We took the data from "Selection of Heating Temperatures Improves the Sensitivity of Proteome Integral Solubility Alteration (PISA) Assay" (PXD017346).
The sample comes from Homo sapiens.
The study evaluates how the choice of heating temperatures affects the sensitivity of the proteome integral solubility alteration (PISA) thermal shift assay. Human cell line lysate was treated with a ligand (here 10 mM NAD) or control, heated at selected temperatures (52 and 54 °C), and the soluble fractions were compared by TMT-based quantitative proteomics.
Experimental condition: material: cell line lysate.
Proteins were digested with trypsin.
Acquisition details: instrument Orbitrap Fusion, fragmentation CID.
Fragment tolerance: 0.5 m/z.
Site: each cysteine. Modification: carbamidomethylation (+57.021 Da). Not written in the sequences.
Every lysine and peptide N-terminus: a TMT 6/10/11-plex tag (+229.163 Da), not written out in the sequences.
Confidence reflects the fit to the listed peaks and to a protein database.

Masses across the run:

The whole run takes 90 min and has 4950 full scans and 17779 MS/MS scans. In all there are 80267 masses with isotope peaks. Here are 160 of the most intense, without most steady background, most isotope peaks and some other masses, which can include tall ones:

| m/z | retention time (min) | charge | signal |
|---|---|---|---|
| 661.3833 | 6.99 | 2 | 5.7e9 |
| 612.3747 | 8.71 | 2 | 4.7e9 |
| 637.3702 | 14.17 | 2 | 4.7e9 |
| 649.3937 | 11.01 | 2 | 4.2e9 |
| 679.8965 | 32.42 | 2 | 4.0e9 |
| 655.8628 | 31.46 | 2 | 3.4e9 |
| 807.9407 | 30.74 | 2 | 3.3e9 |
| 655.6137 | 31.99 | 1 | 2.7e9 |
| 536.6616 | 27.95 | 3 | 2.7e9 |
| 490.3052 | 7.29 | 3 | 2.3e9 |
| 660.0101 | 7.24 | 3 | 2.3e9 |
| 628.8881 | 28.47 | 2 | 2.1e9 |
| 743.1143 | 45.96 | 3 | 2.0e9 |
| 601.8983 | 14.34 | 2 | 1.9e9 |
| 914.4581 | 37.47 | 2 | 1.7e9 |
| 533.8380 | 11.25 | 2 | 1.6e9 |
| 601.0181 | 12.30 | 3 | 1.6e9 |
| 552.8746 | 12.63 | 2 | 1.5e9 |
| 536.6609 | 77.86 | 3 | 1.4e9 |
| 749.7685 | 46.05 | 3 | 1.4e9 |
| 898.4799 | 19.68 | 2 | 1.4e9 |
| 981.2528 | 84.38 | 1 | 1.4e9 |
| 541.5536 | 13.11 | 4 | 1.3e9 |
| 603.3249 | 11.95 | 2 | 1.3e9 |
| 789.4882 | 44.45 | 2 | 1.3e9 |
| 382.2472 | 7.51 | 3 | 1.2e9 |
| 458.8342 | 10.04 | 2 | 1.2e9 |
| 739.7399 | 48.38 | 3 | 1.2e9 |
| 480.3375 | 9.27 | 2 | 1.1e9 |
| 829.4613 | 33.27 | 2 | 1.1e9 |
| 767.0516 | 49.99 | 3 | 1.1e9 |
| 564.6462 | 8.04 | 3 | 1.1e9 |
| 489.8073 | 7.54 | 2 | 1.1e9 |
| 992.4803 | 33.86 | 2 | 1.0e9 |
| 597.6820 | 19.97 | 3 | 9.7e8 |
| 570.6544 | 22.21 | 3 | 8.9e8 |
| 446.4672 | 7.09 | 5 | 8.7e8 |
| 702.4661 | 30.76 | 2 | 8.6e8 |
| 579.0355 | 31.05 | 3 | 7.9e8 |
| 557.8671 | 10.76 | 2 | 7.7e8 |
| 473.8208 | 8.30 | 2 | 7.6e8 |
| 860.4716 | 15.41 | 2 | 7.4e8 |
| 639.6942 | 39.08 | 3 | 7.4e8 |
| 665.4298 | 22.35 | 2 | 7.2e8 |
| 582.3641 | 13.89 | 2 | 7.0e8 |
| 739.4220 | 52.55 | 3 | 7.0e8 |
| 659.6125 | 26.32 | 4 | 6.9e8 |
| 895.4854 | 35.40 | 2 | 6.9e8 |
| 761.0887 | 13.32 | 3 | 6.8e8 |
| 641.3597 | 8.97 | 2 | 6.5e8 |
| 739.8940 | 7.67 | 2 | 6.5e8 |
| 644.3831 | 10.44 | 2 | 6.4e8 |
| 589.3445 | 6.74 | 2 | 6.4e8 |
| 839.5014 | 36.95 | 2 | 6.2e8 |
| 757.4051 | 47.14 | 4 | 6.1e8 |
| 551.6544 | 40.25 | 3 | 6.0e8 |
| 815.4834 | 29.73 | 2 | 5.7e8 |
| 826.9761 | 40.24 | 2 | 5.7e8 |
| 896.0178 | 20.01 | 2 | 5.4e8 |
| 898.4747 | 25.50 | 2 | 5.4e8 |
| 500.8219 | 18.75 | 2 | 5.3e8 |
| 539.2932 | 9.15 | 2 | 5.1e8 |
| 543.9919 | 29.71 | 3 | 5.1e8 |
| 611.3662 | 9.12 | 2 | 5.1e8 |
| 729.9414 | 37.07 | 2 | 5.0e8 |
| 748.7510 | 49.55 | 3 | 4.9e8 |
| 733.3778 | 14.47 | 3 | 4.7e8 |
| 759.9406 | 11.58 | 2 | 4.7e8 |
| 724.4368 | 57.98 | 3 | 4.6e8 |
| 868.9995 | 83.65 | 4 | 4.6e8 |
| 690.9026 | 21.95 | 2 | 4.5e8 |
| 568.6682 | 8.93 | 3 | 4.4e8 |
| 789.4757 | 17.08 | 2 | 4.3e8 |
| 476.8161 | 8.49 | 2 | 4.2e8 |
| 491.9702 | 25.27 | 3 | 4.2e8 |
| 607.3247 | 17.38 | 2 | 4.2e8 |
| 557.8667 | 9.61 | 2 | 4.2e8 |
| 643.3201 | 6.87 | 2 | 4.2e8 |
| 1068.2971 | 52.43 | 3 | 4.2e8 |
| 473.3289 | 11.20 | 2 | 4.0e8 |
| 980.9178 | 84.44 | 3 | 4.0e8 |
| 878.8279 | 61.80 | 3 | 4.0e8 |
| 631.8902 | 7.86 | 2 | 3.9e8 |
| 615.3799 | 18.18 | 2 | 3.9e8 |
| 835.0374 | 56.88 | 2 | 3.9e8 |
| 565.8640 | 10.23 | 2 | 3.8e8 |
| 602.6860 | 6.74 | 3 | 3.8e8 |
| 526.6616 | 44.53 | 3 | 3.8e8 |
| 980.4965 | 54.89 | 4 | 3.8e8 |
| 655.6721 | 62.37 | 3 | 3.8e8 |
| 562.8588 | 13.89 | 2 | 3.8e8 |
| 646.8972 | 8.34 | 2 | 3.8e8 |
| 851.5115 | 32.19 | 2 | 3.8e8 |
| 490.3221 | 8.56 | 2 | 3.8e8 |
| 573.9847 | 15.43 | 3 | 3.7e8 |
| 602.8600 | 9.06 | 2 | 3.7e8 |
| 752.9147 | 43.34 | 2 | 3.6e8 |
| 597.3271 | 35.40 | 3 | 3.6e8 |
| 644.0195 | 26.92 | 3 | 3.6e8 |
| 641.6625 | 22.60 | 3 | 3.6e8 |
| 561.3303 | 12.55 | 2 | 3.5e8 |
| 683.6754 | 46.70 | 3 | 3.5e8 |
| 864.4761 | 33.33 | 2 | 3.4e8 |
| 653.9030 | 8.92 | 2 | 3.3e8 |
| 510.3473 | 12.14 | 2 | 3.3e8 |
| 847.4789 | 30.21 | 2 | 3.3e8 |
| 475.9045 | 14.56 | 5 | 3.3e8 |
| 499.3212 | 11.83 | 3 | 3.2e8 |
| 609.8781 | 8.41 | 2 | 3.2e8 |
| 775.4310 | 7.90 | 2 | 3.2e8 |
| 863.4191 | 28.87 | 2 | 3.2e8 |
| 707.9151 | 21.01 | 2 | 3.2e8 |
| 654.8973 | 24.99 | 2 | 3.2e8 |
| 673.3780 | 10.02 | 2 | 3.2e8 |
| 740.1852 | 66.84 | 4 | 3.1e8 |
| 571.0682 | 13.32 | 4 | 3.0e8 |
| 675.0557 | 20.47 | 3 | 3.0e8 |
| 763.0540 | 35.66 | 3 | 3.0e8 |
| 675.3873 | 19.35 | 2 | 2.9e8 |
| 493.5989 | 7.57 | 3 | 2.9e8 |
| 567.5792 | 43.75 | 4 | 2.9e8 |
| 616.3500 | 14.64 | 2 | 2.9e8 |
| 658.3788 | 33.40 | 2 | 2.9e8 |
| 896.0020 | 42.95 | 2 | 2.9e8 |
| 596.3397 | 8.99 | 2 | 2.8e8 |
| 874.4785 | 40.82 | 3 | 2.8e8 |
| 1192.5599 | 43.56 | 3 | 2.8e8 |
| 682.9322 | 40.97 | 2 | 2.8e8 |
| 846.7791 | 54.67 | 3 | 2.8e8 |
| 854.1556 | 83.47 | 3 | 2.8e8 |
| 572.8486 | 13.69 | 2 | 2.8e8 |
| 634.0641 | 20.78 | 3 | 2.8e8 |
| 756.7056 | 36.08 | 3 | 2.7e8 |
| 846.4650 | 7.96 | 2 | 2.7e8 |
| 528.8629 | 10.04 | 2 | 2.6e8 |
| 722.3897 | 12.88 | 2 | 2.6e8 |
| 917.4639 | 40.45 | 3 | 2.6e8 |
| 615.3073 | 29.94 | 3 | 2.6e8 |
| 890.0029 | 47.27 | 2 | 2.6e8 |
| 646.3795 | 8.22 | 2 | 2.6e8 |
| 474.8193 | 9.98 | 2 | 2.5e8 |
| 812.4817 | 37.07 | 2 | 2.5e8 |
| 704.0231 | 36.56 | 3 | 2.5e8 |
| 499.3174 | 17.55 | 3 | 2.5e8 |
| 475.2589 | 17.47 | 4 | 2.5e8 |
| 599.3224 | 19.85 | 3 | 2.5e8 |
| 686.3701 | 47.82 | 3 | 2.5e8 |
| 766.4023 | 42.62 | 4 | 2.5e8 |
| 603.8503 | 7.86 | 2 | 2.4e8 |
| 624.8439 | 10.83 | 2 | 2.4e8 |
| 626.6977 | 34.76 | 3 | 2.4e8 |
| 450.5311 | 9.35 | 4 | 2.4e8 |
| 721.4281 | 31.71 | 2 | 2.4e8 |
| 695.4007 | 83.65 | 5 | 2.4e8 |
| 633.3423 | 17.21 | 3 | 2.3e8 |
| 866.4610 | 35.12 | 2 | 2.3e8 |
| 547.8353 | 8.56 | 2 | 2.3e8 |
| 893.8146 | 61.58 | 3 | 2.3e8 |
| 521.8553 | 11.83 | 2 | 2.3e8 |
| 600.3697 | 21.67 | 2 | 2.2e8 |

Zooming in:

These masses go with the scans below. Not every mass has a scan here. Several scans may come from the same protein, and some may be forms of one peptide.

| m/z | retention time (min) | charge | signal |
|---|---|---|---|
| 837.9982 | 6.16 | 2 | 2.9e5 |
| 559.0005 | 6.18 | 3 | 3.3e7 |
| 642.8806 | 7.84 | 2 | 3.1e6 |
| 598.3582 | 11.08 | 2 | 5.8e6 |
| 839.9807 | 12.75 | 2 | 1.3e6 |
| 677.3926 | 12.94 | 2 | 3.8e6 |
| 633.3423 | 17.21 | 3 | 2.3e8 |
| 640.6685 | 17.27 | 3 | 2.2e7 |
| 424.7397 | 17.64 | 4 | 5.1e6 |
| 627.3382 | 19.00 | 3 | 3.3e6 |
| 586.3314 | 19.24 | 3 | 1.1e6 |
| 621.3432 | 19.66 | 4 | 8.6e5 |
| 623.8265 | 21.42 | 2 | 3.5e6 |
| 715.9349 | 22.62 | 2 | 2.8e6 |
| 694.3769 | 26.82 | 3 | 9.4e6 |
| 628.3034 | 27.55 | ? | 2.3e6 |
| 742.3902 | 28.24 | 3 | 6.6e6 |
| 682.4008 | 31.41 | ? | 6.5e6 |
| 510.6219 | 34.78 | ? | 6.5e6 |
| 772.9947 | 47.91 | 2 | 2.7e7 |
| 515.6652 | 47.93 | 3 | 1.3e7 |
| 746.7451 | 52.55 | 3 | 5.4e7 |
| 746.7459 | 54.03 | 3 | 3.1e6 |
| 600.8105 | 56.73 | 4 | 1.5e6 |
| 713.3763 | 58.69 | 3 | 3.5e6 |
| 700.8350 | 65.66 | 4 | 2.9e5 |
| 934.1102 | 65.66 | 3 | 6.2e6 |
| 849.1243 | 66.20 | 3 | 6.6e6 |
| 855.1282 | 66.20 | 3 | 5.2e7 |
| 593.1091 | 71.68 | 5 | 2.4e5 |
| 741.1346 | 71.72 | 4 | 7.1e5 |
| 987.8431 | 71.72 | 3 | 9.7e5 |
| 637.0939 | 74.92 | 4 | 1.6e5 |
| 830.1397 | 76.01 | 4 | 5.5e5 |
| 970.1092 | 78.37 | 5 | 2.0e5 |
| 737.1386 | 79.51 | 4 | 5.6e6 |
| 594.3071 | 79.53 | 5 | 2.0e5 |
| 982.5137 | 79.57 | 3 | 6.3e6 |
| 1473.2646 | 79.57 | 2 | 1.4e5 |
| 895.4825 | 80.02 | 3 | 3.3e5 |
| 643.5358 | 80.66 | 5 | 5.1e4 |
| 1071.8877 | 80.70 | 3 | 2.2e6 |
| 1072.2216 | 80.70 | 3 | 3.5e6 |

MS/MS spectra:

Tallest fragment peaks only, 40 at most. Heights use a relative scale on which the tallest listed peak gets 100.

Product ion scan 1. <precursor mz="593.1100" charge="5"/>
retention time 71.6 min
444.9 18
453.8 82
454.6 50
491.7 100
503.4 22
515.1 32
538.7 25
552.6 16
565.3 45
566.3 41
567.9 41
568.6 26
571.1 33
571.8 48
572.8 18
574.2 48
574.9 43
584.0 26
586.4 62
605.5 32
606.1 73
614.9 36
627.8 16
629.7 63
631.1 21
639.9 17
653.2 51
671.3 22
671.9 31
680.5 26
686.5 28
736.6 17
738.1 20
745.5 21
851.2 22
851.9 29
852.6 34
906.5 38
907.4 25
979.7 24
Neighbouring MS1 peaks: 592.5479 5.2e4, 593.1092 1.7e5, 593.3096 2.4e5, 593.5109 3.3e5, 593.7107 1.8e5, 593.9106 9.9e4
Assigned peaks: 906.5 y(8)+, 503.4 y(9)++ +V, 538.7 y(10)++ +A, 631.1 y(12)++ +IA, 745.5 y(14)++ +ND, 614.9 b(9)++, 851.9 b(13)++, 907.4 y(8)+ 13C
Rank 1: HSQDLAFLSMLNDIAAVPATAM(+15.99)PFR
Confidence: 99%

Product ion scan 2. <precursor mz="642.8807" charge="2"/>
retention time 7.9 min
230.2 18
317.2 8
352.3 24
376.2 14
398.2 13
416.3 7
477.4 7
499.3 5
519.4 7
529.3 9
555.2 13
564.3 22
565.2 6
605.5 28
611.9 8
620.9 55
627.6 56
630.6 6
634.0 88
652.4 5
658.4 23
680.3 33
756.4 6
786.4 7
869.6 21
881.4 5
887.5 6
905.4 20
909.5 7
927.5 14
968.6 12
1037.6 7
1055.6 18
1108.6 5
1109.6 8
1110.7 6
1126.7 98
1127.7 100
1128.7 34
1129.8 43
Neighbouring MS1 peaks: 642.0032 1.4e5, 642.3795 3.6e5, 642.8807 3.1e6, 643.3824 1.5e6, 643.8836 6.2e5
Assigned peaks: 376.2 y(1)+ +K, 477.4 y(2)+ +T, 605.5 y(3)+ +Q, 756.4 y(4)+ +E(+21.98), 869.6 y(5)+ +L, 968.6 y(6)+ +V, 317.2 b(1)+ +S, 416.3 b(2)+ +V, 529.3 b(3)+ +L, 680.3 b(4)+ +E(+21.98), 909.5 b(6)+ +QT, 398.2 b(2)-H2O+, 652.4 a(4)+, 881.4 a(6)+, 634.0 precursor-H2O++
Rank 1: SVLEQTK + a sodium ion in place of a proton (+21.982 Da) (site open)
Confidence: 90%

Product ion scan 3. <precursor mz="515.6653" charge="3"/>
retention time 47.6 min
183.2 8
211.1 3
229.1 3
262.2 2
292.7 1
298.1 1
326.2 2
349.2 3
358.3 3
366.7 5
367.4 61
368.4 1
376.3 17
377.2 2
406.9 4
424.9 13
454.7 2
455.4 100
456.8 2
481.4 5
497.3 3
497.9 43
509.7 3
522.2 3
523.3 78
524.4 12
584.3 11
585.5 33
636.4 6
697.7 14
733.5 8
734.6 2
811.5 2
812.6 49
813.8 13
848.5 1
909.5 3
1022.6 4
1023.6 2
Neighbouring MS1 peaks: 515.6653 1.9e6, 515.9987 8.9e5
Assigned peaks: 376.3 y(1)+ +K, 523.3 y(2)+ +F, 262.2 y(2)++, 636.4 y(3)+ +I, 733.5 y(4)+ +P, 367.4 y(4)++, 848.5 y(5)+ +D, 424.9 y(5)++, 481.4 y(6)++ +L, 584.3 b(3)+ +QLI, 697.7 b(4)+ +L, 349.2 b(4)++, 812.6 b(5)+ +D, 406.9 b(5)++, 909.5 b(6)+ +P, 455.4 b(6)++, 1022.6 b(7)+ +I, 585.5 b(8)++ +F, 509.7 precursor-H2O+++, 377.2 y(1)+ 13C, 524.4 y(2)+ 13C, 734.6 y(4)+ 13C, 1023.6 b(7)+ 13C
Rank 1: QLILDPIFK
Confidence: 99%

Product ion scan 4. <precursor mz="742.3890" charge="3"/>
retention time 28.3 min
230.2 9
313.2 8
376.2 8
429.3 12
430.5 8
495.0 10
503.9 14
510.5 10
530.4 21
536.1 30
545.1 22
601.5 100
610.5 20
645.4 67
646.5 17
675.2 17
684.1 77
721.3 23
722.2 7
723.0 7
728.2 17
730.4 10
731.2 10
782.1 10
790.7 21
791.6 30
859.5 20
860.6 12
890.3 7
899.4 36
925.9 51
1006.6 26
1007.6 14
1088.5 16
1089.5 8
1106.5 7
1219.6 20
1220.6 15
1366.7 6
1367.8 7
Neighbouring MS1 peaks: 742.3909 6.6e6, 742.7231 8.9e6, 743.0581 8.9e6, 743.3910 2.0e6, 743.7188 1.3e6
Assigned peaks: 376.2 y(1)+ +K, 530.4 y(3)+ +T(-18.01)A, 645.4 y(4)+ +D, 859.5 y(6)+ +LT, 1006.6 y(7)+ +F, 503.9 y(7)++, 721.3 b(5)+, 510.5 b(8)++ +PNS, 1106.5 b(9)+ +S, 1219.6 b(10)+ +I, 610.5 b(10)++, 1366.7 b(11)+ +F, 684.1 b(11)++, 790.7 b(13)++ +LT, 890.3 b(15)++ +DT(-18.01), 925.9 b(16)++ +A, 429.3 y(2)-H2O+, 1088.5 b(9)-H2O+, 545.1 b(9)-H2O++, 601.5 b(10)-H2O++, 782.1 b(13)-H2O++, 646.5 y(4)+ 13C, 722.2 b(5)+ 13C, 860.6 y(6)+ 13C, 1007.6 y(7)+ 13C, 1220.6 b(10)+ 13C
Rank 1: MSASDPNSSIFLTDT(-18.01)AK
Confidence: 30%

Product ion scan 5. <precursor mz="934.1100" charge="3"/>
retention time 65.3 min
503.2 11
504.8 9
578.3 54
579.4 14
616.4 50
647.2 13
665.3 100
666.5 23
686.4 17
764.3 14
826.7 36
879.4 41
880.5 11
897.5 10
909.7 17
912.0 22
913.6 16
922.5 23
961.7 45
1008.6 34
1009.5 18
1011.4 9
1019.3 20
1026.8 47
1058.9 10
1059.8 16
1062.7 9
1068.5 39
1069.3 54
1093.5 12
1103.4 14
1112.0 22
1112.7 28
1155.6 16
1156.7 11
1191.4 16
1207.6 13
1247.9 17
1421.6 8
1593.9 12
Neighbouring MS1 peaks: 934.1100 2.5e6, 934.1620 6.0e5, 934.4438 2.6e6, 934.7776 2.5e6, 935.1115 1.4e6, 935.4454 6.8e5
Assigned peaks: 578.3 y(5)+, 665.3 y(6)+ +S, 764.3 y(7)+ +V, 879.4 y(8)+ +D, 1093.5 y(10)+ +DV, 1207.6 y(11)+ +N, 503.2 b(3)+ +ASD, 616.4 b(4)+ +L, 826.7 b(6)+ +PL, 913.6 b(7)+ +S, 1026.8 b(8)+ +I, 1155.6 b(9)+ +E, 1593.9 b(12)+ +CFM, 912.0 b(14)++ +ND, 961.7 b(15)++ +V, 1019.3 b(16)++ +D, 1068.5 b(17)++ +V, 1112.0 b(18)++ +S, 1191.4 b(20)++ +GT, 1008.6 b(8)-H2O+, 1059.8 b(17)-H2O++, 579.4 y(5)+ 13C, 666.5 y(6)+ 13C, 880.5 y(8)+ 13C, 1009.5 b(8)-H2O+ 13C, 1156.7 b(9)+ 13C
Rank 1: ASDLPLSIECFMNDVDVSGTMNR
Confidence: 99%

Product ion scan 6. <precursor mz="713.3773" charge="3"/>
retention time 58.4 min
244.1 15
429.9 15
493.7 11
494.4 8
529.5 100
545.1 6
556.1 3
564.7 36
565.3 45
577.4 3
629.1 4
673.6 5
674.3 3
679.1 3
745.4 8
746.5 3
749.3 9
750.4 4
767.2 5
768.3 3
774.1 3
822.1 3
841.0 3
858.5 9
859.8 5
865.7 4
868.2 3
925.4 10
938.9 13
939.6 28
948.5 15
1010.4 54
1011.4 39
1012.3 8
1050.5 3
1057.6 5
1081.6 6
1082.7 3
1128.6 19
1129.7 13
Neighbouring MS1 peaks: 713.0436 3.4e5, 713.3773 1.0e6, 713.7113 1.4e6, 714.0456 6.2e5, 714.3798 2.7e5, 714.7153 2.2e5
Assigned peaks: 244.1 y(2)+ +PQ, 679.1 y(6)+, 1010.4 y(9)+ +PSF, 1081.6 y(10)+ +A, 577.4 b(3)+ +ISF, 745.4 b(5)+ +PA, 858.5 b(6)+ +I, 429.9 b(6)++, 493.7 b(7)++ +Q, 1057.6 b(8)+ +A, 529.5 b(8)++, 1128.6 b(9)+ +A, 565.3 b(9)++, 774.1 b(13)++, 948.5 b(16)++ +NSF, 822.1 b(14)-H2O++, 865.7 b(15)-H2O++, 938.9 b(16)-H2O++, 746.5 b(5)+ 13C, 1011.4 y(9)+ 13C, 1082.7 y(10)+ 13C, 1129.7 b(9)+ 13C
Rank 1: ISFPAIQAAPSFSNSFPQ
Confidence: 99%

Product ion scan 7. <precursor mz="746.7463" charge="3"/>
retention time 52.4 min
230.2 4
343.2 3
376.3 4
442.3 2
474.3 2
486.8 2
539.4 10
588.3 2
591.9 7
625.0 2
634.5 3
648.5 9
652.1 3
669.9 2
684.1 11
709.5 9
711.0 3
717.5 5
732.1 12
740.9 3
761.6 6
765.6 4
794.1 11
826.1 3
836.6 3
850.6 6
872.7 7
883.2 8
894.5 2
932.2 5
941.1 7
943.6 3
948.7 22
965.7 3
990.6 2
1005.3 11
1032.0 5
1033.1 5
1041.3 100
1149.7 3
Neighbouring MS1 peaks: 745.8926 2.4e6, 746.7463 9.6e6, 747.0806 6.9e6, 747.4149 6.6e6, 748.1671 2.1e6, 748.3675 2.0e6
Assigned peaks: none
Rank 1: no peptide assigned

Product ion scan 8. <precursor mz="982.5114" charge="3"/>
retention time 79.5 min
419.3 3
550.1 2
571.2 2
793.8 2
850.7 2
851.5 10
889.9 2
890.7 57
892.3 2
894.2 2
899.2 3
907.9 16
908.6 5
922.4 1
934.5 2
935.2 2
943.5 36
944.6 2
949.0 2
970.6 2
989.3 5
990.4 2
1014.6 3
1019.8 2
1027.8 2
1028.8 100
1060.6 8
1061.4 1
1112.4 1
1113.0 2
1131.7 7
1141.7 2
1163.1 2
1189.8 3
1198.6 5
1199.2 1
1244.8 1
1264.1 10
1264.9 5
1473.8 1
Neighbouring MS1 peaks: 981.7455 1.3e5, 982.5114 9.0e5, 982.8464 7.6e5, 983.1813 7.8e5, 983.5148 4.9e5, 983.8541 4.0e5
Assigned peaks: 419.3 y(3)+ +PFR, 890.7 y(8)+, 1060.6 y(10)+ +AV, 1131.7 y(11)+ +A, 1244.8 y(12)+ +I, 1473.8 y(14)+ +ND, 1141.7 b(8)+, 851.5 b(13)++, 907.9 b(14)++ +I, 943.5 b(15)++ +A, 1198.6 b(21)++, 1264.1 b(22)++ +M, 894.2 y(17)-H2O++, 899.2 b(14)-H2O++, 1189.8 b(21)-H2O++, 1028.8 b(17)++ or b(7)+, 1061.4 y(10)+ 13C
Rank 1: HSQDLAFLSMLNDIAAVPATAMPFR
Confidence: 99%

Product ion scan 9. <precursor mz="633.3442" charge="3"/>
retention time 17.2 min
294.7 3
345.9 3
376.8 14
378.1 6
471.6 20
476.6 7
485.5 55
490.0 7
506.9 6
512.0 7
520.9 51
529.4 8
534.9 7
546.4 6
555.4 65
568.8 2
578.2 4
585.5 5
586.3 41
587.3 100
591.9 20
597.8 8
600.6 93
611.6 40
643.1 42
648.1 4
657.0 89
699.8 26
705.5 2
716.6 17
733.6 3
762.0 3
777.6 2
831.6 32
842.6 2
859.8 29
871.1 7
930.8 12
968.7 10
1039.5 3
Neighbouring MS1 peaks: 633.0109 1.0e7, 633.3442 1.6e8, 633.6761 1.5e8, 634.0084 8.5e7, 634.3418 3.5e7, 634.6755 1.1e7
Assigned peaks: 699.8 y(4)+, 859.8 y(5)+ +C, 930.8 y(6)+ +A, 777.6 y(11)++, 716.6 b(4)+, 831.6 b(5)+ +D, 968.7 b(6)+ +H, 600.6 b(8)++ +AC, 705.5 b(10)++ +IP, 762.0 b(11)++ +I, 471.6 y(2)-H2O+
Rank 1: DLEEDHACIPIK
Confidence: 99%

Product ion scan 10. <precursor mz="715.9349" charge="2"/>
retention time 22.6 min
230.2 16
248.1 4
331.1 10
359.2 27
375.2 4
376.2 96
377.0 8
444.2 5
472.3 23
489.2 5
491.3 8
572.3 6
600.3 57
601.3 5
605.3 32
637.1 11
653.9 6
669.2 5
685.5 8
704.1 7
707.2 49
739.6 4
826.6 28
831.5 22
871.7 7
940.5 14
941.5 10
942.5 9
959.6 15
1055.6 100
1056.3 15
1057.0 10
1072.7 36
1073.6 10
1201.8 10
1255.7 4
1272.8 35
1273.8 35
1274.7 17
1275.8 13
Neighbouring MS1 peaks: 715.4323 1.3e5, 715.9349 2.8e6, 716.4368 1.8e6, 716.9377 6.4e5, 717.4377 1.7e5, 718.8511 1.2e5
Assigned peaks: 376.2 y(1)+ +K, 491.3 y(2)+ +D, 605.3 y(3)+ +N, 831.5 y(5)+ +LL, 959.6 y(6)+ +Q, 1072.7 y(7)+ +L, 359.2 b(1)+ +E, 472.3 b(2)+ +L, 600.3 b(3)+ +Q, 826.6 b(5)+ +LL, 940.5 b(6)+ +N, 1055.6 b(7)+ +D, 331.1 a(1)+, 444.2 a(2)+, 572.3 a(3)+, 707.2 precursor-H2O++, 601.3 b(3)+ 13C, 941.5 b(6)+ 13C, 1073.6 y(7)+ 13C
Rank 1: ELQLLNDK
Confidence: 98%

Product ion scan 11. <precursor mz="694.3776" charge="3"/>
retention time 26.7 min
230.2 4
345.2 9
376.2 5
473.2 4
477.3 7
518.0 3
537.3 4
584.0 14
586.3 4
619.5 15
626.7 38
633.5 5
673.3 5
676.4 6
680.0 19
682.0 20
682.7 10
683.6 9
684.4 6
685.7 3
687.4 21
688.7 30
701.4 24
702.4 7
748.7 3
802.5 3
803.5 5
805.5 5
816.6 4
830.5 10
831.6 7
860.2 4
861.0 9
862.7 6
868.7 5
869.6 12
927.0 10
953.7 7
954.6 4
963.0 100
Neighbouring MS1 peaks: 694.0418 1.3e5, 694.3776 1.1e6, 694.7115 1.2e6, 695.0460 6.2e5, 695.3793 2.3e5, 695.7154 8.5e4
Assigned peaks: none
Rank 1: no confident match

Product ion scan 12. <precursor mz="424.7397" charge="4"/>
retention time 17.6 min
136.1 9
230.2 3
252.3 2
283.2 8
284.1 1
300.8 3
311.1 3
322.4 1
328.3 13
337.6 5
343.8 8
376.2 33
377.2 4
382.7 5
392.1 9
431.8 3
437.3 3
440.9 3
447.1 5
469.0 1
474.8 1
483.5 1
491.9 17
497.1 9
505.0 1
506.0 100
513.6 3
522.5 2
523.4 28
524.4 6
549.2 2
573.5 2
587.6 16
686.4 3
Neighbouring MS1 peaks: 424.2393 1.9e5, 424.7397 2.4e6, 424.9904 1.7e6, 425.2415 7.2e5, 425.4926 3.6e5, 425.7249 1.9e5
Assigned peaks: 376.2 y(1)+ +K, 523.4 y(2)+ +F, 686.4 y(3)+ +Y, 343.8 y(3)++, 506.0 b(6)++, 587.6 b(7)++ +Y, 497.1 b(6)-H2O++, 136.1 immonium Y, 377.2 y(1)+ 13C, 524.4 y(2)+ 13C
Rank 1: IDYFLEYFK
Confidence: 90%

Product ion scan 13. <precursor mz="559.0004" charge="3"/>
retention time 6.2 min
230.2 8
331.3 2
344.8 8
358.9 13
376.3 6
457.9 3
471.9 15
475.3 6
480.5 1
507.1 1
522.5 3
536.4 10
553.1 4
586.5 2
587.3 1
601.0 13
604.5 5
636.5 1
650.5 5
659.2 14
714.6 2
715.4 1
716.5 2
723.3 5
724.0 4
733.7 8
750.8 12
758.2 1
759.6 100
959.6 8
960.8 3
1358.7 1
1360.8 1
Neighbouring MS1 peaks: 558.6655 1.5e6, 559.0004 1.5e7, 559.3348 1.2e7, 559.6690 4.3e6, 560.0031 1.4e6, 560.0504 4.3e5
Assigned peaks: 376.3 y(1)+ +K, 475.3 y(2)+ +V, 604.5 y(3)+ +E, 733.7 y(4)+ +E, 959.6 y(6)+ +PE, 659.2 y(7)++ +K, 716.5 b(2)+ +EK, 471.9 b(4)++ +PE, 536.4 b(5)++ +E, 601.0 b(6)++ +E, 586.5 y(3)-H2O+, 331.3 a(1)+, 358.9 b(2)++ or y(4)-NH3++, 553.1 precursor-H2O+++, 960.8 y(6)+ 13C
Rank 1: EKPEEEVK
Confidence: 99%

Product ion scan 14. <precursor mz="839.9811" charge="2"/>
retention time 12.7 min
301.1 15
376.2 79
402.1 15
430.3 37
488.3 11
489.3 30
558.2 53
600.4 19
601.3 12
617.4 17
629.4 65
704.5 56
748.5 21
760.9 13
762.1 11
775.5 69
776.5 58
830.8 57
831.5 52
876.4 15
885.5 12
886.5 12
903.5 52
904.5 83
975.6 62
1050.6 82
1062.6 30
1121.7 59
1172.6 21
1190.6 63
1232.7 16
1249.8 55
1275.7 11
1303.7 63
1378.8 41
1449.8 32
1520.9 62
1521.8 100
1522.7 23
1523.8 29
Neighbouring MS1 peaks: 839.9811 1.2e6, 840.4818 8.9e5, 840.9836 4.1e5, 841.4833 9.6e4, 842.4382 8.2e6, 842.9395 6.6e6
Assigned peaks: 376.2 y(1)+ +K, 489.3 y(2)+ +I, 617.4 y(3)+ +Q, 704.5 y(4)+ +S, 775.5 y(5)+ +A, 903.5 y(6)+ +Q, 1050.6 y(7)+ +F, 1121.7 y(8)+ +A, 1249.8 y(9)+ +Q, 1378.8 y(10)+ +E, 301.1 b(1)+ +A, 430.3 b(2)+ +E, 558.2 b(3)+ +Q, 629.4 b(4)+ +A, 904.5 b(6)+ +FQ, 975.6 b(7)+ +A, 1062.6 b(8)+ +S, 1190.6 b(9)+ +Q, 1303.7 b(10)+ +I, 600.4 y(3)-NH3+, 885.5 y(6)-H2O+, 1232.7 y(9)-NH3+, 886.5 b(6)-H2O+, 1172.6 b(9)-H2O+, 748.5 a(5)+, 1275.7 a(10)+, 830.8 precursor-H2O++
Rank 1: AEQAFQASQIK
Confidence: 99%

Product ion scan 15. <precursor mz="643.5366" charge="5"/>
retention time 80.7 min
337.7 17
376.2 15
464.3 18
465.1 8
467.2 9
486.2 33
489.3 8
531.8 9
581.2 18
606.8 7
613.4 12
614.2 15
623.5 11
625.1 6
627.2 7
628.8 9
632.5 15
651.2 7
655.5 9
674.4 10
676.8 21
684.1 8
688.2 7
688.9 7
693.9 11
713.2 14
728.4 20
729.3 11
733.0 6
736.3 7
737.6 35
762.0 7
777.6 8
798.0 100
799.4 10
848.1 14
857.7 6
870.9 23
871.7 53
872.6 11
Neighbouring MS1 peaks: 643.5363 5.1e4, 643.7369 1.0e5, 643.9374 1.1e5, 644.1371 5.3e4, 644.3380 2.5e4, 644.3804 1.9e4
Assigned peaks: 464.3 y(4)+, 674.4 y(6)+ +PL, 337.7 y(6)++, 632.5 y(11)++, 688.9 y(12)++ +L, 737.6 y(13)++ +P, 733.0 b(11)++, 870.9 b(13)++ +EF, 799.4 b(5)-NH3+
Rank 1: EVMQVLSHVVLEFPLQQMDSPLDSSR
Confidence: 90%

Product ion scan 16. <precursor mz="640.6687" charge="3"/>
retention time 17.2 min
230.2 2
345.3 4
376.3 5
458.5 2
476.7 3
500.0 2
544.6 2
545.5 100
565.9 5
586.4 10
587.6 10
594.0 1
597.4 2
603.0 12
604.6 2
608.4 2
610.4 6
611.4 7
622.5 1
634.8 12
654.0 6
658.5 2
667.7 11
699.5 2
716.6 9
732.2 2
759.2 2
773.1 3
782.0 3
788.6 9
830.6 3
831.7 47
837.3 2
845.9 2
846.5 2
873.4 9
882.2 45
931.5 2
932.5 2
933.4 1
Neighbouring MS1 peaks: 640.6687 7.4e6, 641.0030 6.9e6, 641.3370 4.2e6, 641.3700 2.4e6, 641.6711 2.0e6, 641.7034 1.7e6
Assigned peaks: none
Rank 1: none found

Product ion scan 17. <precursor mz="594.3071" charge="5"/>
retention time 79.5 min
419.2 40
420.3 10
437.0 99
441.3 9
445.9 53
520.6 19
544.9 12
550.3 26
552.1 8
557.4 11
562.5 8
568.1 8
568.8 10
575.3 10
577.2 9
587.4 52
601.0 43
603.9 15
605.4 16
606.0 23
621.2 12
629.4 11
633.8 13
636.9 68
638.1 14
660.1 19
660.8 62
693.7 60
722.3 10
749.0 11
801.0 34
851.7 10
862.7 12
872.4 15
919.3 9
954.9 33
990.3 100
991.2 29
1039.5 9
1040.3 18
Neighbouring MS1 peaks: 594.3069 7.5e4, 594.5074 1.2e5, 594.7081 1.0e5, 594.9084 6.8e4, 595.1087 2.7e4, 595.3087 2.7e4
Assigned peaks: 419.2 y(3)+ +PFR, 550.3 y(4)+ +M, 621.2 y(5)+ +A, 722.3 y(6)+ +T, 445.9 y(8)++ +PA, 441.3 b(6)++, 862.7 b(13)++, 919.3 b(14)++ +I, 954.9 b(15)++ +A, 990.3 b(16)++ +A, 1039.5 b(17)++ +V, 872.4 y(8)-H2O+, 420.3 y(3)+ 13C
Rank 1: HSQDLAFLSMLNDIAAVPATAMPFR with a sodium ion in place of a proton (+21.982 Da) (unlocalised)
Confidence: 40%

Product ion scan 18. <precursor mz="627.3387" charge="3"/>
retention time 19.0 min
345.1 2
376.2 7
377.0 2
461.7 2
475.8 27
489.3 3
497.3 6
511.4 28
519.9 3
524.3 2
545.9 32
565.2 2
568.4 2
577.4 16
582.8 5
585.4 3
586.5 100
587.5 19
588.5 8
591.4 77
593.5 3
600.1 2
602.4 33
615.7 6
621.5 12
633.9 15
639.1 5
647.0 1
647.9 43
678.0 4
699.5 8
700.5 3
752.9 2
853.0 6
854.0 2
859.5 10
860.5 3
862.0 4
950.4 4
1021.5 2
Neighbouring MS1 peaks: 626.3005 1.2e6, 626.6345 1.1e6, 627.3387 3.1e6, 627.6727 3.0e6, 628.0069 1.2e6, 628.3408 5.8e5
Against scan 9, the neutral mass is about 18.02 Da lighter. The peaks in common include that scan's y(4)+ and y(5)+. Moved by the same mass, divided by the ion's charge: scan 9's b(6)+ to 950.4, b(8)++ to 591.4.
Assigned peaks: 376.2 y(1)+ +K, 489.3 y(2)+ +I, 586.5 y(3)+ +P, 699.5 y(4)+ +I, 859.5 y(5)+ +C, 950.4 b(6)+, 475.8 b(6)++, 1021.5 b(7)+ +A, 511.4 b(7)++, 591.4 b(8)++ +C, 621.5 precursor-H2O+++, 587.5 y(3)+ 13C, 700.5 y(4)+ 13C, 860.5 y(5)+ 13C
Rank 1: DLEED(-18.01)HACIPIK
Confidence: 85%

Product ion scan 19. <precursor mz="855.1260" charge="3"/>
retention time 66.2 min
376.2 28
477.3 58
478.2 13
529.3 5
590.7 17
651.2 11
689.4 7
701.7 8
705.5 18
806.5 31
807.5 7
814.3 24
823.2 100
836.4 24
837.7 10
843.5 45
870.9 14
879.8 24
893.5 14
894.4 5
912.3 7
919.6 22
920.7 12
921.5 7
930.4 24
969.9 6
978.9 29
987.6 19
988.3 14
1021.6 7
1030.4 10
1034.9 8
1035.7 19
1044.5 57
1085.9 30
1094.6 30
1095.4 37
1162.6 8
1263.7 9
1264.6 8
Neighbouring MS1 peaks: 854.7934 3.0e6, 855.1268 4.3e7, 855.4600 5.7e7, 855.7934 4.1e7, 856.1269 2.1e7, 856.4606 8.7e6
Assigned peaks: 376.2 y(1)+ +K, 477.3 y(2)+ +T, 705.5 y(4)+ +DI, 806.5 y(5)+ +T, 919.6 y(6)+ +L, 651.2 y(10)++, 701.7 y(11)++ +T, 529.3 b(2)+ +IW, 689.4 b(3)+ +C, 836.4 b(4)+ +F, 893.5 b(5)+ +G, 1162.6 b(8)+ +PDG, 1263.7 b(9)+ +T, 823.2 b(13)++, 879.8 b(14)++ +L, 930.4 b(15)++ +T, 987.6 b(16)++ +D, 1044.5 b(17)++ +I, 1094.6 b(18)++ +T, 1034.9 b(17)-H2O++, 870.9 b(14)-H2O++ or b(14)-NH3++, 478.2 y(2)+ 13C, 807.5 y(5)+ 13C, 894.4 b(5)+ 13C, 920.7 y(6)+ 13C, 1264.6 b(9)+ 13C
Rank 1: IWCFGPDGTGPNILTDITK
Confidence: 99%

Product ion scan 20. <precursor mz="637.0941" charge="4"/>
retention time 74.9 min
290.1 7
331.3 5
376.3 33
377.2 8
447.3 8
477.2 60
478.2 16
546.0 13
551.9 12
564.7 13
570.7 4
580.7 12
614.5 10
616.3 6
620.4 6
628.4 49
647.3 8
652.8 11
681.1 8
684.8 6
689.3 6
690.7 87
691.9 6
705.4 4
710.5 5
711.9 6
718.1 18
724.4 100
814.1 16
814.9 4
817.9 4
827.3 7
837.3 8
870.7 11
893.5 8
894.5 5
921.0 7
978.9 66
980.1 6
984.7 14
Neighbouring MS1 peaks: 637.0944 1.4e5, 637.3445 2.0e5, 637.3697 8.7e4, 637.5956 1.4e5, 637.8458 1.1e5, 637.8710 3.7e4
Assigned peaks: 376.3 y(1)+ +K, 477.2 y(2)+ +T, 705.4 y(4)+ +DI, 827.3 y(14)++, 689.3 b(3)+ +IWC, 893.5 b(5)+ +FG, 447.3 b(5)++, 814.1 b(13)++, 870.7 b(14)++ +L, 921.0 b(15)++ +T, 978.9 b(16)++ +D, 711.9 y(12)-H2O++, 817.9 y(14)-H2O++, 614.5 b(9)-H2O++, 377.2 y(1)+ 13C, 478.2 y(2)+ 13C, 894.5 b(5)+ 13C
Rank 1: IWCFGPDGT(-18.01)GPNILTDITK
Confidence: 20%
Alternative assignments: IWCFGPD(-18.01)GTGPNILTDITK (prob. 10%)
Localization is not certain.

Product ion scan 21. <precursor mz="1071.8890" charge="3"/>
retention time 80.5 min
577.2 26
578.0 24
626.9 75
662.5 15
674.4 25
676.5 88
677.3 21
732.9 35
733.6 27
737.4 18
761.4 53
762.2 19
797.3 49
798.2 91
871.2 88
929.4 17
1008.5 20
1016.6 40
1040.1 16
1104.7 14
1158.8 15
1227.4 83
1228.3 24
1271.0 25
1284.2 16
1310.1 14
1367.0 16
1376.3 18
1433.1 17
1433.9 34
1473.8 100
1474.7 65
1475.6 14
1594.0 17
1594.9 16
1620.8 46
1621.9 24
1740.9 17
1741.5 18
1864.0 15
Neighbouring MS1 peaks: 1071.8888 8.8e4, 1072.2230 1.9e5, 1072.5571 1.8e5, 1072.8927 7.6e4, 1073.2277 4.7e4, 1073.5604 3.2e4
Same neutral mass as scan 15, in a different charge state and at about the same time. Shared peaks include that scan's b(11)++, b(13)++, y(6)+ and y(13)++.
Assigned peaks: 577.2 y(5)+, 674.4 y(6)+ +P, 761.4 y(7)+ +S, 1473.8 y(13)+, 737.4 y(13)++, 1620.8 y(14)+ +F, 929.4 b(6)+, 1016.6 b(7)+ +S, 626.9 b(9)++ +HV, 676.5 b(10)++ +V, 732.9 b(11)++ +L, 1594.0 b(12)+ +E, 797.3 b(12)++, 1740.9 b(13)+ +F, 871.2 b(13)++, 1040.1 b(16)++ +PLQ, 1227.4 b(19)++ +QMD, 1271.0 b(20)++ +S, 1433.1 b(23)++ +PLD, 1310.1 b(21)-H2O++, 762.2 y(7)+ 13C, 1474.7 y(13)+ 13C, 1594.9 b(12)+ 13C, 1621.9 y(14)+ 13C
Rank 1: EVMQVLSHVVLEFPLQQMDSPLDSSR
Confidence: 99%

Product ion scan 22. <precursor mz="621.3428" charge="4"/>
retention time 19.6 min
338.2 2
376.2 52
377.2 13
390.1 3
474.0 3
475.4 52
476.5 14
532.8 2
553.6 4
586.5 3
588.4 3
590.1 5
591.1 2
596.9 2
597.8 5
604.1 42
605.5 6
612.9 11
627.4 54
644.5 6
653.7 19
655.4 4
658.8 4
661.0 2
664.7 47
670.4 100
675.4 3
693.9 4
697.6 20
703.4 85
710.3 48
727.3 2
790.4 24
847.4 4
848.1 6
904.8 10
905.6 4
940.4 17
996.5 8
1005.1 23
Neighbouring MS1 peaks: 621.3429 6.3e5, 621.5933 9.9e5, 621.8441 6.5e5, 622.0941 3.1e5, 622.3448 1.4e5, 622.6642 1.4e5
Assigned peaks: 376.2 y(1)+ +K, 475.4 y(2)+ +V, 604.1 y(3)+ +E, 675.4 y(4)+ +A, 338.2 y(4)++, 532.8 y(7)++ +CDN, 727.3 b(6)+, 596.9 b(10)++, 653.7 b(11)++ +L, 710.3 b(12)++ +L, 790.4 b(13)++ +C, 847.4 b(14)++ +D, 904.8 b(15)++ +N, 940.4 b(16)++ +A, 377.2 y(1)+ 13C, 476.5 y(2)+ 13C
Rank 1: VAAGAQIHQSLLCDNAEVK
Confidence: 99%

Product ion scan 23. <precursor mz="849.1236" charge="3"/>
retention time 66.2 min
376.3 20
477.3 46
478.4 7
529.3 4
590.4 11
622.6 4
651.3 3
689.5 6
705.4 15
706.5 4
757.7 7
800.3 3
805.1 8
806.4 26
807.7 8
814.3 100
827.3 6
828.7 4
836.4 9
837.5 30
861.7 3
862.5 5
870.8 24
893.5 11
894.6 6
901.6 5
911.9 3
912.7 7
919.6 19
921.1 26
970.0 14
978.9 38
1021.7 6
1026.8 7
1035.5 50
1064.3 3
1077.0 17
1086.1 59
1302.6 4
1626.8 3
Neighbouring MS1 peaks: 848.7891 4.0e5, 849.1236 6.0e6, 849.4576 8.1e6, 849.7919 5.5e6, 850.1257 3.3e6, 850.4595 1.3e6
Against scan 19, the neutral mass is about 18.01 Da lighter. The peaks in common include that scan's b(3)+, b(4)+, b(5)+, y(1)+, y(2)+, y(4)+, y(5)+ and y(6)+. Moved by the same mass, divided by the ion's charge: that scan's b(13)++ to 814.3, b(14)++ to 870.8, b(15)++ to 921.1, b(16)++ to 978.9, b(17)++ to 1035.5.
Assigned peaks: 376.3 y(1)+ +K, 477.3 y(2)+ +T, 590.4 y(3)+ +I, 705.4 y(4)+ +D, 806.4 y(5)+ +T, 919.6 y(6)+ +L, 622.6 y(9)++ +PNI, 827.3 y(14)++, 529.3 b(2)+ +IW, 689.5 b(3)+ +C, 836.4 b(4)+ +F, 893.5 b(5)+ +G, 1302.6 b(10)+, 757.7 b(12)++ +PN, 1626.8 b(13)+ +I, 814.3 b(13)++, 870.8 b(14)++ +L, 921.1 b(15)++ +T, 978.9 b(16)++ +D, 1035.5 b(17)++ +I, 901.6 y(6)-H2O+, 805.1 b(13)-H2O++, 861.7 b(14)-H2O++, 911.9 b(15)-H2O++, 970.0 b(16)-H2O++ or b(16)-NH3++, 1077.0 b(18)-H2O++ or b(18)-NH3++, 478.4 y(2)+ 13C, 706.5 y(4)+ 13C, 894.6 b(5)+ 13C
Rank 1: IWCFGPDGT(-18.01)GPNILTDITK
Confidence: 55%
Alternative assignments: IWCFGPD(-18.01)GTGPNILTDITK (prob. 30%)
Localization is not certain.

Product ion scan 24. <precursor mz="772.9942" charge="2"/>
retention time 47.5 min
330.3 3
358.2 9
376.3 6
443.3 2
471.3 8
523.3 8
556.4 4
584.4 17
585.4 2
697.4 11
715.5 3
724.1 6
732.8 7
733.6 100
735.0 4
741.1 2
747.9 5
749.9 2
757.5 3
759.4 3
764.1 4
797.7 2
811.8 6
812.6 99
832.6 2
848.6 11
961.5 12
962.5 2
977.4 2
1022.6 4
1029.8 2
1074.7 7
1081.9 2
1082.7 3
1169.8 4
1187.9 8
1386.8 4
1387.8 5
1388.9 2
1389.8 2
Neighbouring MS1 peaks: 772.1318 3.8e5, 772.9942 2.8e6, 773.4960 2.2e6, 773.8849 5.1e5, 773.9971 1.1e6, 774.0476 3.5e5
Same neutral mass as scan 3, at another charge and at about the same time. Shared peaks include that scan's b(3)+, b(4)+, b(5)+, b(7)+, y(1)+, y(2)+, y(4)+ and y(5)+.
Assigned peaks: 376.3 y(1)+ +K, 523.3 y(2)+ +F, 733.6 y(4)+ +PI, 848.6 y(5)+ +D, 961.5 y(6)+ +L, 1074.7 y(7)+ +I, 1187.9 y(8)+ +L, 358.2 b(1)+ +Q, 471.3 b(2)+ +L, 584.4 b(3)+ +I, 697.4 b(4)+ +L, 812.6 b(5)+ +D, 1022.6 b(7)+ +PI, 715.5 y(4)-H2O+, 330.3 a(1)+, 443.3 a(2)+, 556.4 a(3)+, 764.1 precursor-H2O++, 585.4 b(3)+ 13C, 962.5 y(6)+ 13C
Rank 1: QLILDPIFK
Confidence: 99%

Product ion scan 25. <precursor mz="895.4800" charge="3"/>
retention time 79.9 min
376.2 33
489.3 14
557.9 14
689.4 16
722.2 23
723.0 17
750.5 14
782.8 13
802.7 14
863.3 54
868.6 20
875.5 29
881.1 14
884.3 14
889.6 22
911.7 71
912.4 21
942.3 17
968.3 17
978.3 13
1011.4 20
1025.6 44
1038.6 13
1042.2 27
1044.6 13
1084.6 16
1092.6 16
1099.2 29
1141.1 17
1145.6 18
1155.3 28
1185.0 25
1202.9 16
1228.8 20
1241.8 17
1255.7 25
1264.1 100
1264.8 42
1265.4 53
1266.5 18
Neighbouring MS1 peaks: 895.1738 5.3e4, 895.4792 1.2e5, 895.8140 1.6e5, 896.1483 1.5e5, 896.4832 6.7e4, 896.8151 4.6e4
Assigned peaks: 376.2 y(1)+ +K, 750.5 y(4)+ +NFI, 863.3 y(5)+ +L, 557.9 y(7)++ +ND(+21.98), 722.2 y(10)++ +LSE, 868.6 y(12)++ +YE, 942.3 y(13)++ +F, 1042.2 y(15)++ +SL, 1185.0 y(18)++ +TAI, 689.4 b(5)+, 911.7 b(14)++, 968.3 b(15)++ +L, 1155.3 b(18)++ +NFI, 1084.6 a(8)+, 489.3 y(2)+ or b(3)+, 889.6 precursor-H2O+++
Rank 1: STAISLFYELSENDLNFIK + a sodium ion in place of a proton (+21.982 Da) (site open)
Confidence: 90%

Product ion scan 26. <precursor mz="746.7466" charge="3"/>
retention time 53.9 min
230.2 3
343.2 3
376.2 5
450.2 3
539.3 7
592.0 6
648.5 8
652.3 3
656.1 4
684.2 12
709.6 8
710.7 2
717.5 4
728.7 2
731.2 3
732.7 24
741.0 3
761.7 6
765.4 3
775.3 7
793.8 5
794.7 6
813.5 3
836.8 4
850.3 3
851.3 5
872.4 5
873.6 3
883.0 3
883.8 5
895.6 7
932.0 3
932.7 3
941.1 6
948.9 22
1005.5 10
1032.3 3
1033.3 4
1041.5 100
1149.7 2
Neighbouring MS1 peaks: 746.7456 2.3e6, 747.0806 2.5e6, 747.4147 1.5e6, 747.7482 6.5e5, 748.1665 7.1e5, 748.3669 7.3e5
Assigned peaks: none
Rank 1: no reliable match

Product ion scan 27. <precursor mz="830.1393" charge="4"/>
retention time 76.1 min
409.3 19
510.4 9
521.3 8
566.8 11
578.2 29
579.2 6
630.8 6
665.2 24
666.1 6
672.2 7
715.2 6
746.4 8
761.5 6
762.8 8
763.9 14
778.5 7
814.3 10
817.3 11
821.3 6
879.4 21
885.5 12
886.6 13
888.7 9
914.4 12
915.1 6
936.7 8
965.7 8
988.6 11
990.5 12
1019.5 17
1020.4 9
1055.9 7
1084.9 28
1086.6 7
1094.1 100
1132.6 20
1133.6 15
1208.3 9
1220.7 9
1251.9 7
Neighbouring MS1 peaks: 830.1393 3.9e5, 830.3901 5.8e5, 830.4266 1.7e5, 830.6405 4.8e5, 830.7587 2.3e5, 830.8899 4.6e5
Against scan 5, the neutral mass is about 517.22 Da heavier. Recurring here: that scan's y(5)+, y(6)+ and y(8)+.
Assigned peaks: 521.3 y(4)+, 578.2 y(5)+ +G, 665.2 y(6)+ +S, 879.4 y(8)+ +DV, 1208.3 y(11)+ +N(+0.98)DV, 888.7 y(15)++, 988.6 y(17)++ +SI, 746.4 b(5)+, 817.3 b(6)+ +A, 409.3 b(6)++, 1019.5 b(8)+ +SD, 510.4 b(8)++, 1132.6 b(9)+ +L, 566.8 b(9)++, 990.5 b(16)++, 579.2 y(5)+ 13C, 666.1 y(6)+ 13C, 1020.4 b(8)+ 13C, 1133.6 b(9)+ 13C
Rank 1: LMSANASDLPLSIECFMN(+0.98)DVDVSGTMNR
Confidence: 70%

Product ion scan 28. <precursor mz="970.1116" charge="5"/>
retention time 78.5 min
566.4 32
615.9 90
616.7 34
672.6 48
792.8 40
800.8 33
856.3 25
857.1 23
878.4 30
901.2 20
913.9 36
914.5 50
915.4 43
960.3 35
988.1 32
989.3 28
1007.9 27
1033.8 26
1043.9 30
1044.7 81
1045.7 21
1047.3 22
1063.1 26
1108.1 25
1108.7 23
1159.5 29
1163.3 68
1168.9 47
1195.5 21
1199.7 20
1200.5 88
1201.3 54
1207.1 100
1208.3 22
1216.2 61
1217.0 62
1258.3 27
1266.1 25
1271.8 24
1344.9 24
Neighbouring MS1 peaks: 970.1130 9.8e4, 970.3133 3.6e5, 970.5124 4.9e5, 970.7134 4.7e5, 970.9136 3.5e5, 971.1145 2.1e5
Assigned peaks: 1108.1 y(18)++, 1216.2 y(20)++ +DT, 1344.9 y(23)++ +GTV, 1168.9 y(30)+++, 1199.7 b(20)-H2O++, 1043.9 y(17)++ or y(27)-H2O+++, 1266.1 y(21)++ or b(21)++
Rank 1: TNIAFLQNVLNNQQFLAGTVDTQFIDENPELFQLRPAQNR
Confidence: 60%

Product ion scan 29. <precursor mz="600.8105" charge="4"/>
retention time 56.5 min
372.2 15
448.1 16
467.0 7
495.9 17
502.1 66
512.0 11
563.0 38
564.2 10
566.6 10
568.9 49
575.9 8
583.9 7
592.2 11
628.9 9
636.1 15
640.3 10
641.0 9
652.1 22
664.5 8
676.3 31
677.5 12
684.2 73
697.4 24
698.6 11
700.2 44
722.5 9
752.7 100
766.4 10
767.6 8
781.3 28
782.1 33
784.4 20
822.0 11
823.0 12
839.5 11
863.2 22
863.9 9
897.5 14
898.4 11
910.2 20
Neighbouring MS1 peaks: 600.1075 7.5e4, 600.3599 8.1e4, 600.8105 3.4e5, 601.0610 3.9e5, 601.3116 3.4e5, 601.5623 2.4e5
Assigned peaks: none
Rank 1: unknown

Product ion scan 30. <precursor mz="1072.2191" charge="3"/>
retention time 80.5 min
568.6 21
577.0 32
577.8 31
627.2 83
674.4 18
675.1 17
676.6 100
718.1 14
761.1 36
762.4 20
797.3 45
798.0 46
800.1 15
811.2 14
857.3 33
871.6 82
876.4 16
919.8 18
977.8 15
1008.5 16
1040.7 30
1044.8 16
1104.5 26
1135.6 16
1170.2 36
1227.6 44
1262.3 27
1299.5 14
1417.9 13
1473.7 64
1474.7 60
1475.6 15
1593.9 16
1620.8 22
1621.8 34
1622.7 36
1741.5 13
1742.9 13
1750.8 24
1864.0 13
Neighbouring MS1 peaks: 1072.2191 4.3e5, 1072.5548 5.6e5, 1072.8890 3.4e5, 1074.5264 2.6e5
Relative to scan 21, the neutral mass is about 0.99 Da heavier. Recurring here: scan 21's b(9)++, b(13)++, b(19)++, y(6)+, y(13)+ and y(14)+.
Assigned peaks: 674.4 y(6)+, 876.4 y(8)+ +DS, 1135.6 y(10)+ +QM, 1473.7 y(13)+ +PLQ, 1620.8 y(14)+ +F, 811.2 y(14)++, 762.4 y(20)+++, 800.1 y(21)+++ +L, 627.2 b(9)++, 798.0 b(12)++ +VLE, 871.6 b(13)++ +F, 1040.7 b(16)++ +PLQ, 1104.5 b(17)++ +Q, 1170.2 b(18)++ +M, 1227.6 b(19)++ +D, 1262.3 b(20)-H2O++, 919.8 y(24)+++ or b(14)++, 1474.7 y(13)+ 13C
Rank 1: EVMQ(+0.98)VLSHVVLEFPLQQMDSPLDSSR
Confidence: 85%

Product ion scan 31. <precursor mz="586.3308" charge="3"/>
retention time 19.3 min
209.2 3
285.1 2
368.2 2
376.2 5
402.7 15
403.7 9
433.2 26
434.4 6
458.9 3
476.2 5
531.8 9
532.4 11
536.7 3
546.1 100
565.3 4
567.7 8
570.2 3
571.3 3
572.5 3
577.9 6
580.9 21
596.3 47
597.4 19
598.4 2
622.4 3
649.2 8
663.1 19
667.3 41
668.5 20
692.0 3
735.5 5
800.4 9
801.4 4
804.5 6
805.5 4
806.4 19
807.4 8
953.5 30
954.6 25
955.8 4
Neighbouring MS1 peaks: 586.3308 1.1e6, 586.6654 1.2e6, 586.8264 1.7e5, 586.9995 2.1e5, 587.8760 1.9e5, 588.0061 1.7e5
Assigned peaks: 376.2 y(1)+ +K, 433.2 y(2)+ +G, 596.3 y(3)+ +Y, 667.3 y(4)+ +A, 804.5 y(5)+ +H, 402.7 y(5)++, 565.3 b(3)+ +TYA, 622.4 b(4)+ +G, 735.5 b(5)+ +L, 806.4 b(6)+ +A, 953.5 b(7)+ +F, 546.1 b(8)++ +H, 663.1 b(10)++ +AY, 536.7 b(8)-H2O++, 572.5 b(9)-H2O++, 434.4 y(2)+ 13C, 597.4 y(3)+ 13C, 668.5 y(4)+ 13C, 807.4 b(6)+ 13C
Rank 1: TYAGLAFHAYGK
Confidence: 99%

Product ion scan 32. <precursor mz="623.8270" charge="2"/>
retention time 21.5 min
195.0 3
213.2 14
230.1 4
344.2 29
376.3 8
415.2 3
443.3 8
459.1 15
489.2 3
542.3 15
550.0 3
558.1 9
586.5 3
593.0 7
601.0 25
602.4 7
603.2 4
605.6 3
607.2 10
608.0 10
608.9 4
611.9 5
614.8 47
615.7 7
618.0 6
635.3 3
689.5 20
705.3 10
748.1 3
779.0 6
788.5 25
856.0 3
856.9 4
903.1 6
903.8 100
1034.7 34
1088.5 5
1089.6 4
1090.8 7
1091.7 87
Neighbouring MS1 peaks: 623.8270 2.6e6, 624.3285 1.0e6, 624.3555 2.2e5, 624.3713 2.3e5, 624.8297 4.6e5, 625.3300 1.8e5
Assigned peaks: 213.2 y(2)+ +GH, 459.1 y(4)+ +DM, 230.1 y(4)++, 558.1 y(5)+ +V, 705.3 y(6)+ +F, 443.3 b(2)+ +NV, 542.3 b(3)+ +V, 689.5 b(4)+ +F, 788.5 b(5)+ +V, 1034.7 b(7)+ +DM, 1091.7 b(8)+ +G, 195.0 y(2)-H2O+, 415.2 a(2)+, 344.2 y(3)+ or b(1)+, 903.8 b(6)+ or y(8)+, 614.8 precursor-H2O++
Rank 1: NVVFVDMGH
Confidence: 99%

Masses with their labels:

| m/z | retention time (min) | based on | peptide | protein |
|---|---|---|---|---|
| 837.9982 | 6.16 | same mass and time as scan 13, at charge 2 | EKPEEEVK | CWC27 |
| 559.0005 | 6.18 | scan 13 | EKPEEEVK | CWC27 |
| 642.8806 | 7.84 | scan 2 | SVLEQTK with a sodium ion in place of a proton (+21.982 Da) (unlocalised) | HSPA4 |
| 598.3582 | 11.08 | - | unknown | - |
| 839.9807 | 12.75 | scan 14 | AEQAFQASQIK | CENPF |
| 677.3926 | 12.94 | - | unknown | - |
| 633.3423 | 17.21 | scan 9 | DLEEDHACIPIK | EEF2 |
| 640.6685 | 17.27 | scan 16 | unknown | - |
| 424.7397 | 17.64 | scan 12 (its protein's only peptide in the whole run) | IDYFLEYFK | MACC1 (rests on one peptide) |
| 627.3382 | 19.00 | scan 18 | DLEED(-18.01)HACIPIK | EEF2 |
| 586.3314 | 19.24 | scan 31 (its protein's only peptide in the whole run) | TYAGLAFHAYGK | SLC38A10 (rests on one peptide) |
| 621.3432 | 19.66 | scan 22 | VAAGAQIHQSLLCDNAEVK | EIF2B5 |
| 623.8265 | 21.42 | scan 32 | NVVFVDMGH | HSPA4 |
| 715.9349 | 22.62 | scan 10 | ELQLLNDK | CENPF |
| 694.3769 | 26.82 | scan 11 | unknown | - |
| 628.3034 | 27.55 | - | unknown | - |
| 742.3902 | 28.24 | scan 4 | MSASDPNSSIFLTDT(-18.01)AK (only a guess) | WARS1, if the peptide is right |
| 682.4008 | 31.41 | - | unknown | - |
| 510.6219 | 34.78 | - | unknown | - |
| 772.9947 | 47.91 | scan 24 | QLILDPIFK | EEF2 |
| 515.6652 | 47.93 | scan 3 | QLILDPIFK | EEF2 |
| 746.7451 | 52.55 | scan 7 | unknown | - |
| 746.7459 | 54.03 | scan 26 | unknown | - |
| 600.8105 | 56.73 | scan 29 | unknown | - |
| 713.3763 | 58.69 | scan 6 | ISFPAIQAAPSFSNSFPQ | WARS1 |
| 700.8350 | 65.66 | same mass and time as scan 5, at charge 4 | ASDLPLSIECFMNDVDVSGTMNR | HSPA4 |
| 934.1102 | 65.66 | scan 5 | ASDLPLSIECFMNDVDVSGTMNR | HSPA4 |
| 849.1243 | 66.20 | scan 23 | IWCFGPDGT(-18.01)GPNILTDITK (site uncertain) | EEF2 |
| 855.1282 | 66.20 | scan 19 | IWCFGPDGTGPNILTDITK | EEF2 |
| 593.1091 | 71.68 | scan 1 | HSQDLAFLSMLNDIAAVPATAM(+15.99)PFR | FASN |
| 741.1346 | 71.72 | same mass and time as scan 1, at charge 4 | HSQDLAFLSMLNDIAAVPATAM(+15.99)PFR | FASN |
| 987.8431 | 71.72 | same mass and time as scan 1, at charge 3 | HSQDLAFLSMLNDIAAVPATAM(+15.99)PFR | FASN |
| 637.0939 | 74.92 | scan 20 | IWCFGPDGT(-18.01)GPNILTDITK (only a guess) | EEF2, if the peptide is right |
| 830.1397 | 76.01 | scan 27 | LMSANASDLPLSIECFMN(+0.98)DVDVSGTMNR (uncertain) | HSPA4, if the peptide is right |
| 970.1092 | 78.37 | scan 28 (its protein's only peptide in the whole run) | TNIAFLQNVLNNQQFLAGTVDTQFIDENPELFQLRPAQNR (uncertain) | PC, if the peptide is right (rests on one peptide) |
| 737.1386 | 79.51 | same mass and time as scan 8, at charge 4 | HSQDLAFLSMLNDIAAVPATAMPFR | FASN |
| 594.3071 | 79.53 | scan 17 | HSQDLAFLSMLNDIAAVPATAMPFR + a sodium ion in place of a proton (+21.982 Da) (site open) (only a guess) | FASN, if the peptide is right |
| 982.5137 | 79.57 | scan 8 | HSQDLAFLSMLNDIAAVPATAMPFR | FASN |
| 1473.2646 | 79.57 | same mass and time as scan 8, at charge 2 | HSQDLAFLSMLNDIAAVPATAMPFR | FASN |
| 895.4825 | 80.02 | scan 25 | STAISLFYELSENDLNFIK with a sodium ion in place of a proton (+21.982 Da); the site is not settled | EEF2 |
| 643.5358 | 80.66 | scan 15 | EVMQVLSHVVLEFPLQQMDSPLDSSR | EIF2B5 |
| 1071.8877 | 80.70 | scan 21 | EVMQVLSHVVLEFPLQQMDSPLDSSR | EIF2B5 |
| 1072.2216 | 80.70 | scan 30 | EVMQ(+0.98)VLSHVVLEFPLQQMDSPLDSSR | EIF2B5 |

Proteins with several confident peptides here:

- Scans 2, 5 and 32: 3 peptides of Heat shock 70 kDa protein 4 (HSPA4, P34932). These scans cover residues 197-205, 281-303 and 323-329 of its 840 residues. Scan 27 may belong here too.
- Scans 3, 9, 18, 19, 23, 24 and 25: 4 peptides of Elongation factor 2 (EEF2, P13639). These scans cover residues 72-90, 291-299, 560-571 and 649-667 of its 858 residues. Scan 20 may belong here too.
- Scans 10 and 14: 2 peptides of Centromere protein F (CENPF, P49454). These scans cover residues 463-473 and 912-919 of its 3114 residues.
- Scans 15, 21, 22 and 30: 2 peptides of Translation initiation factor eIF2B subunit epsilon (EIF2B5, Q13144). These scans cover residues 402-420 and 591-616 of its 721 residues.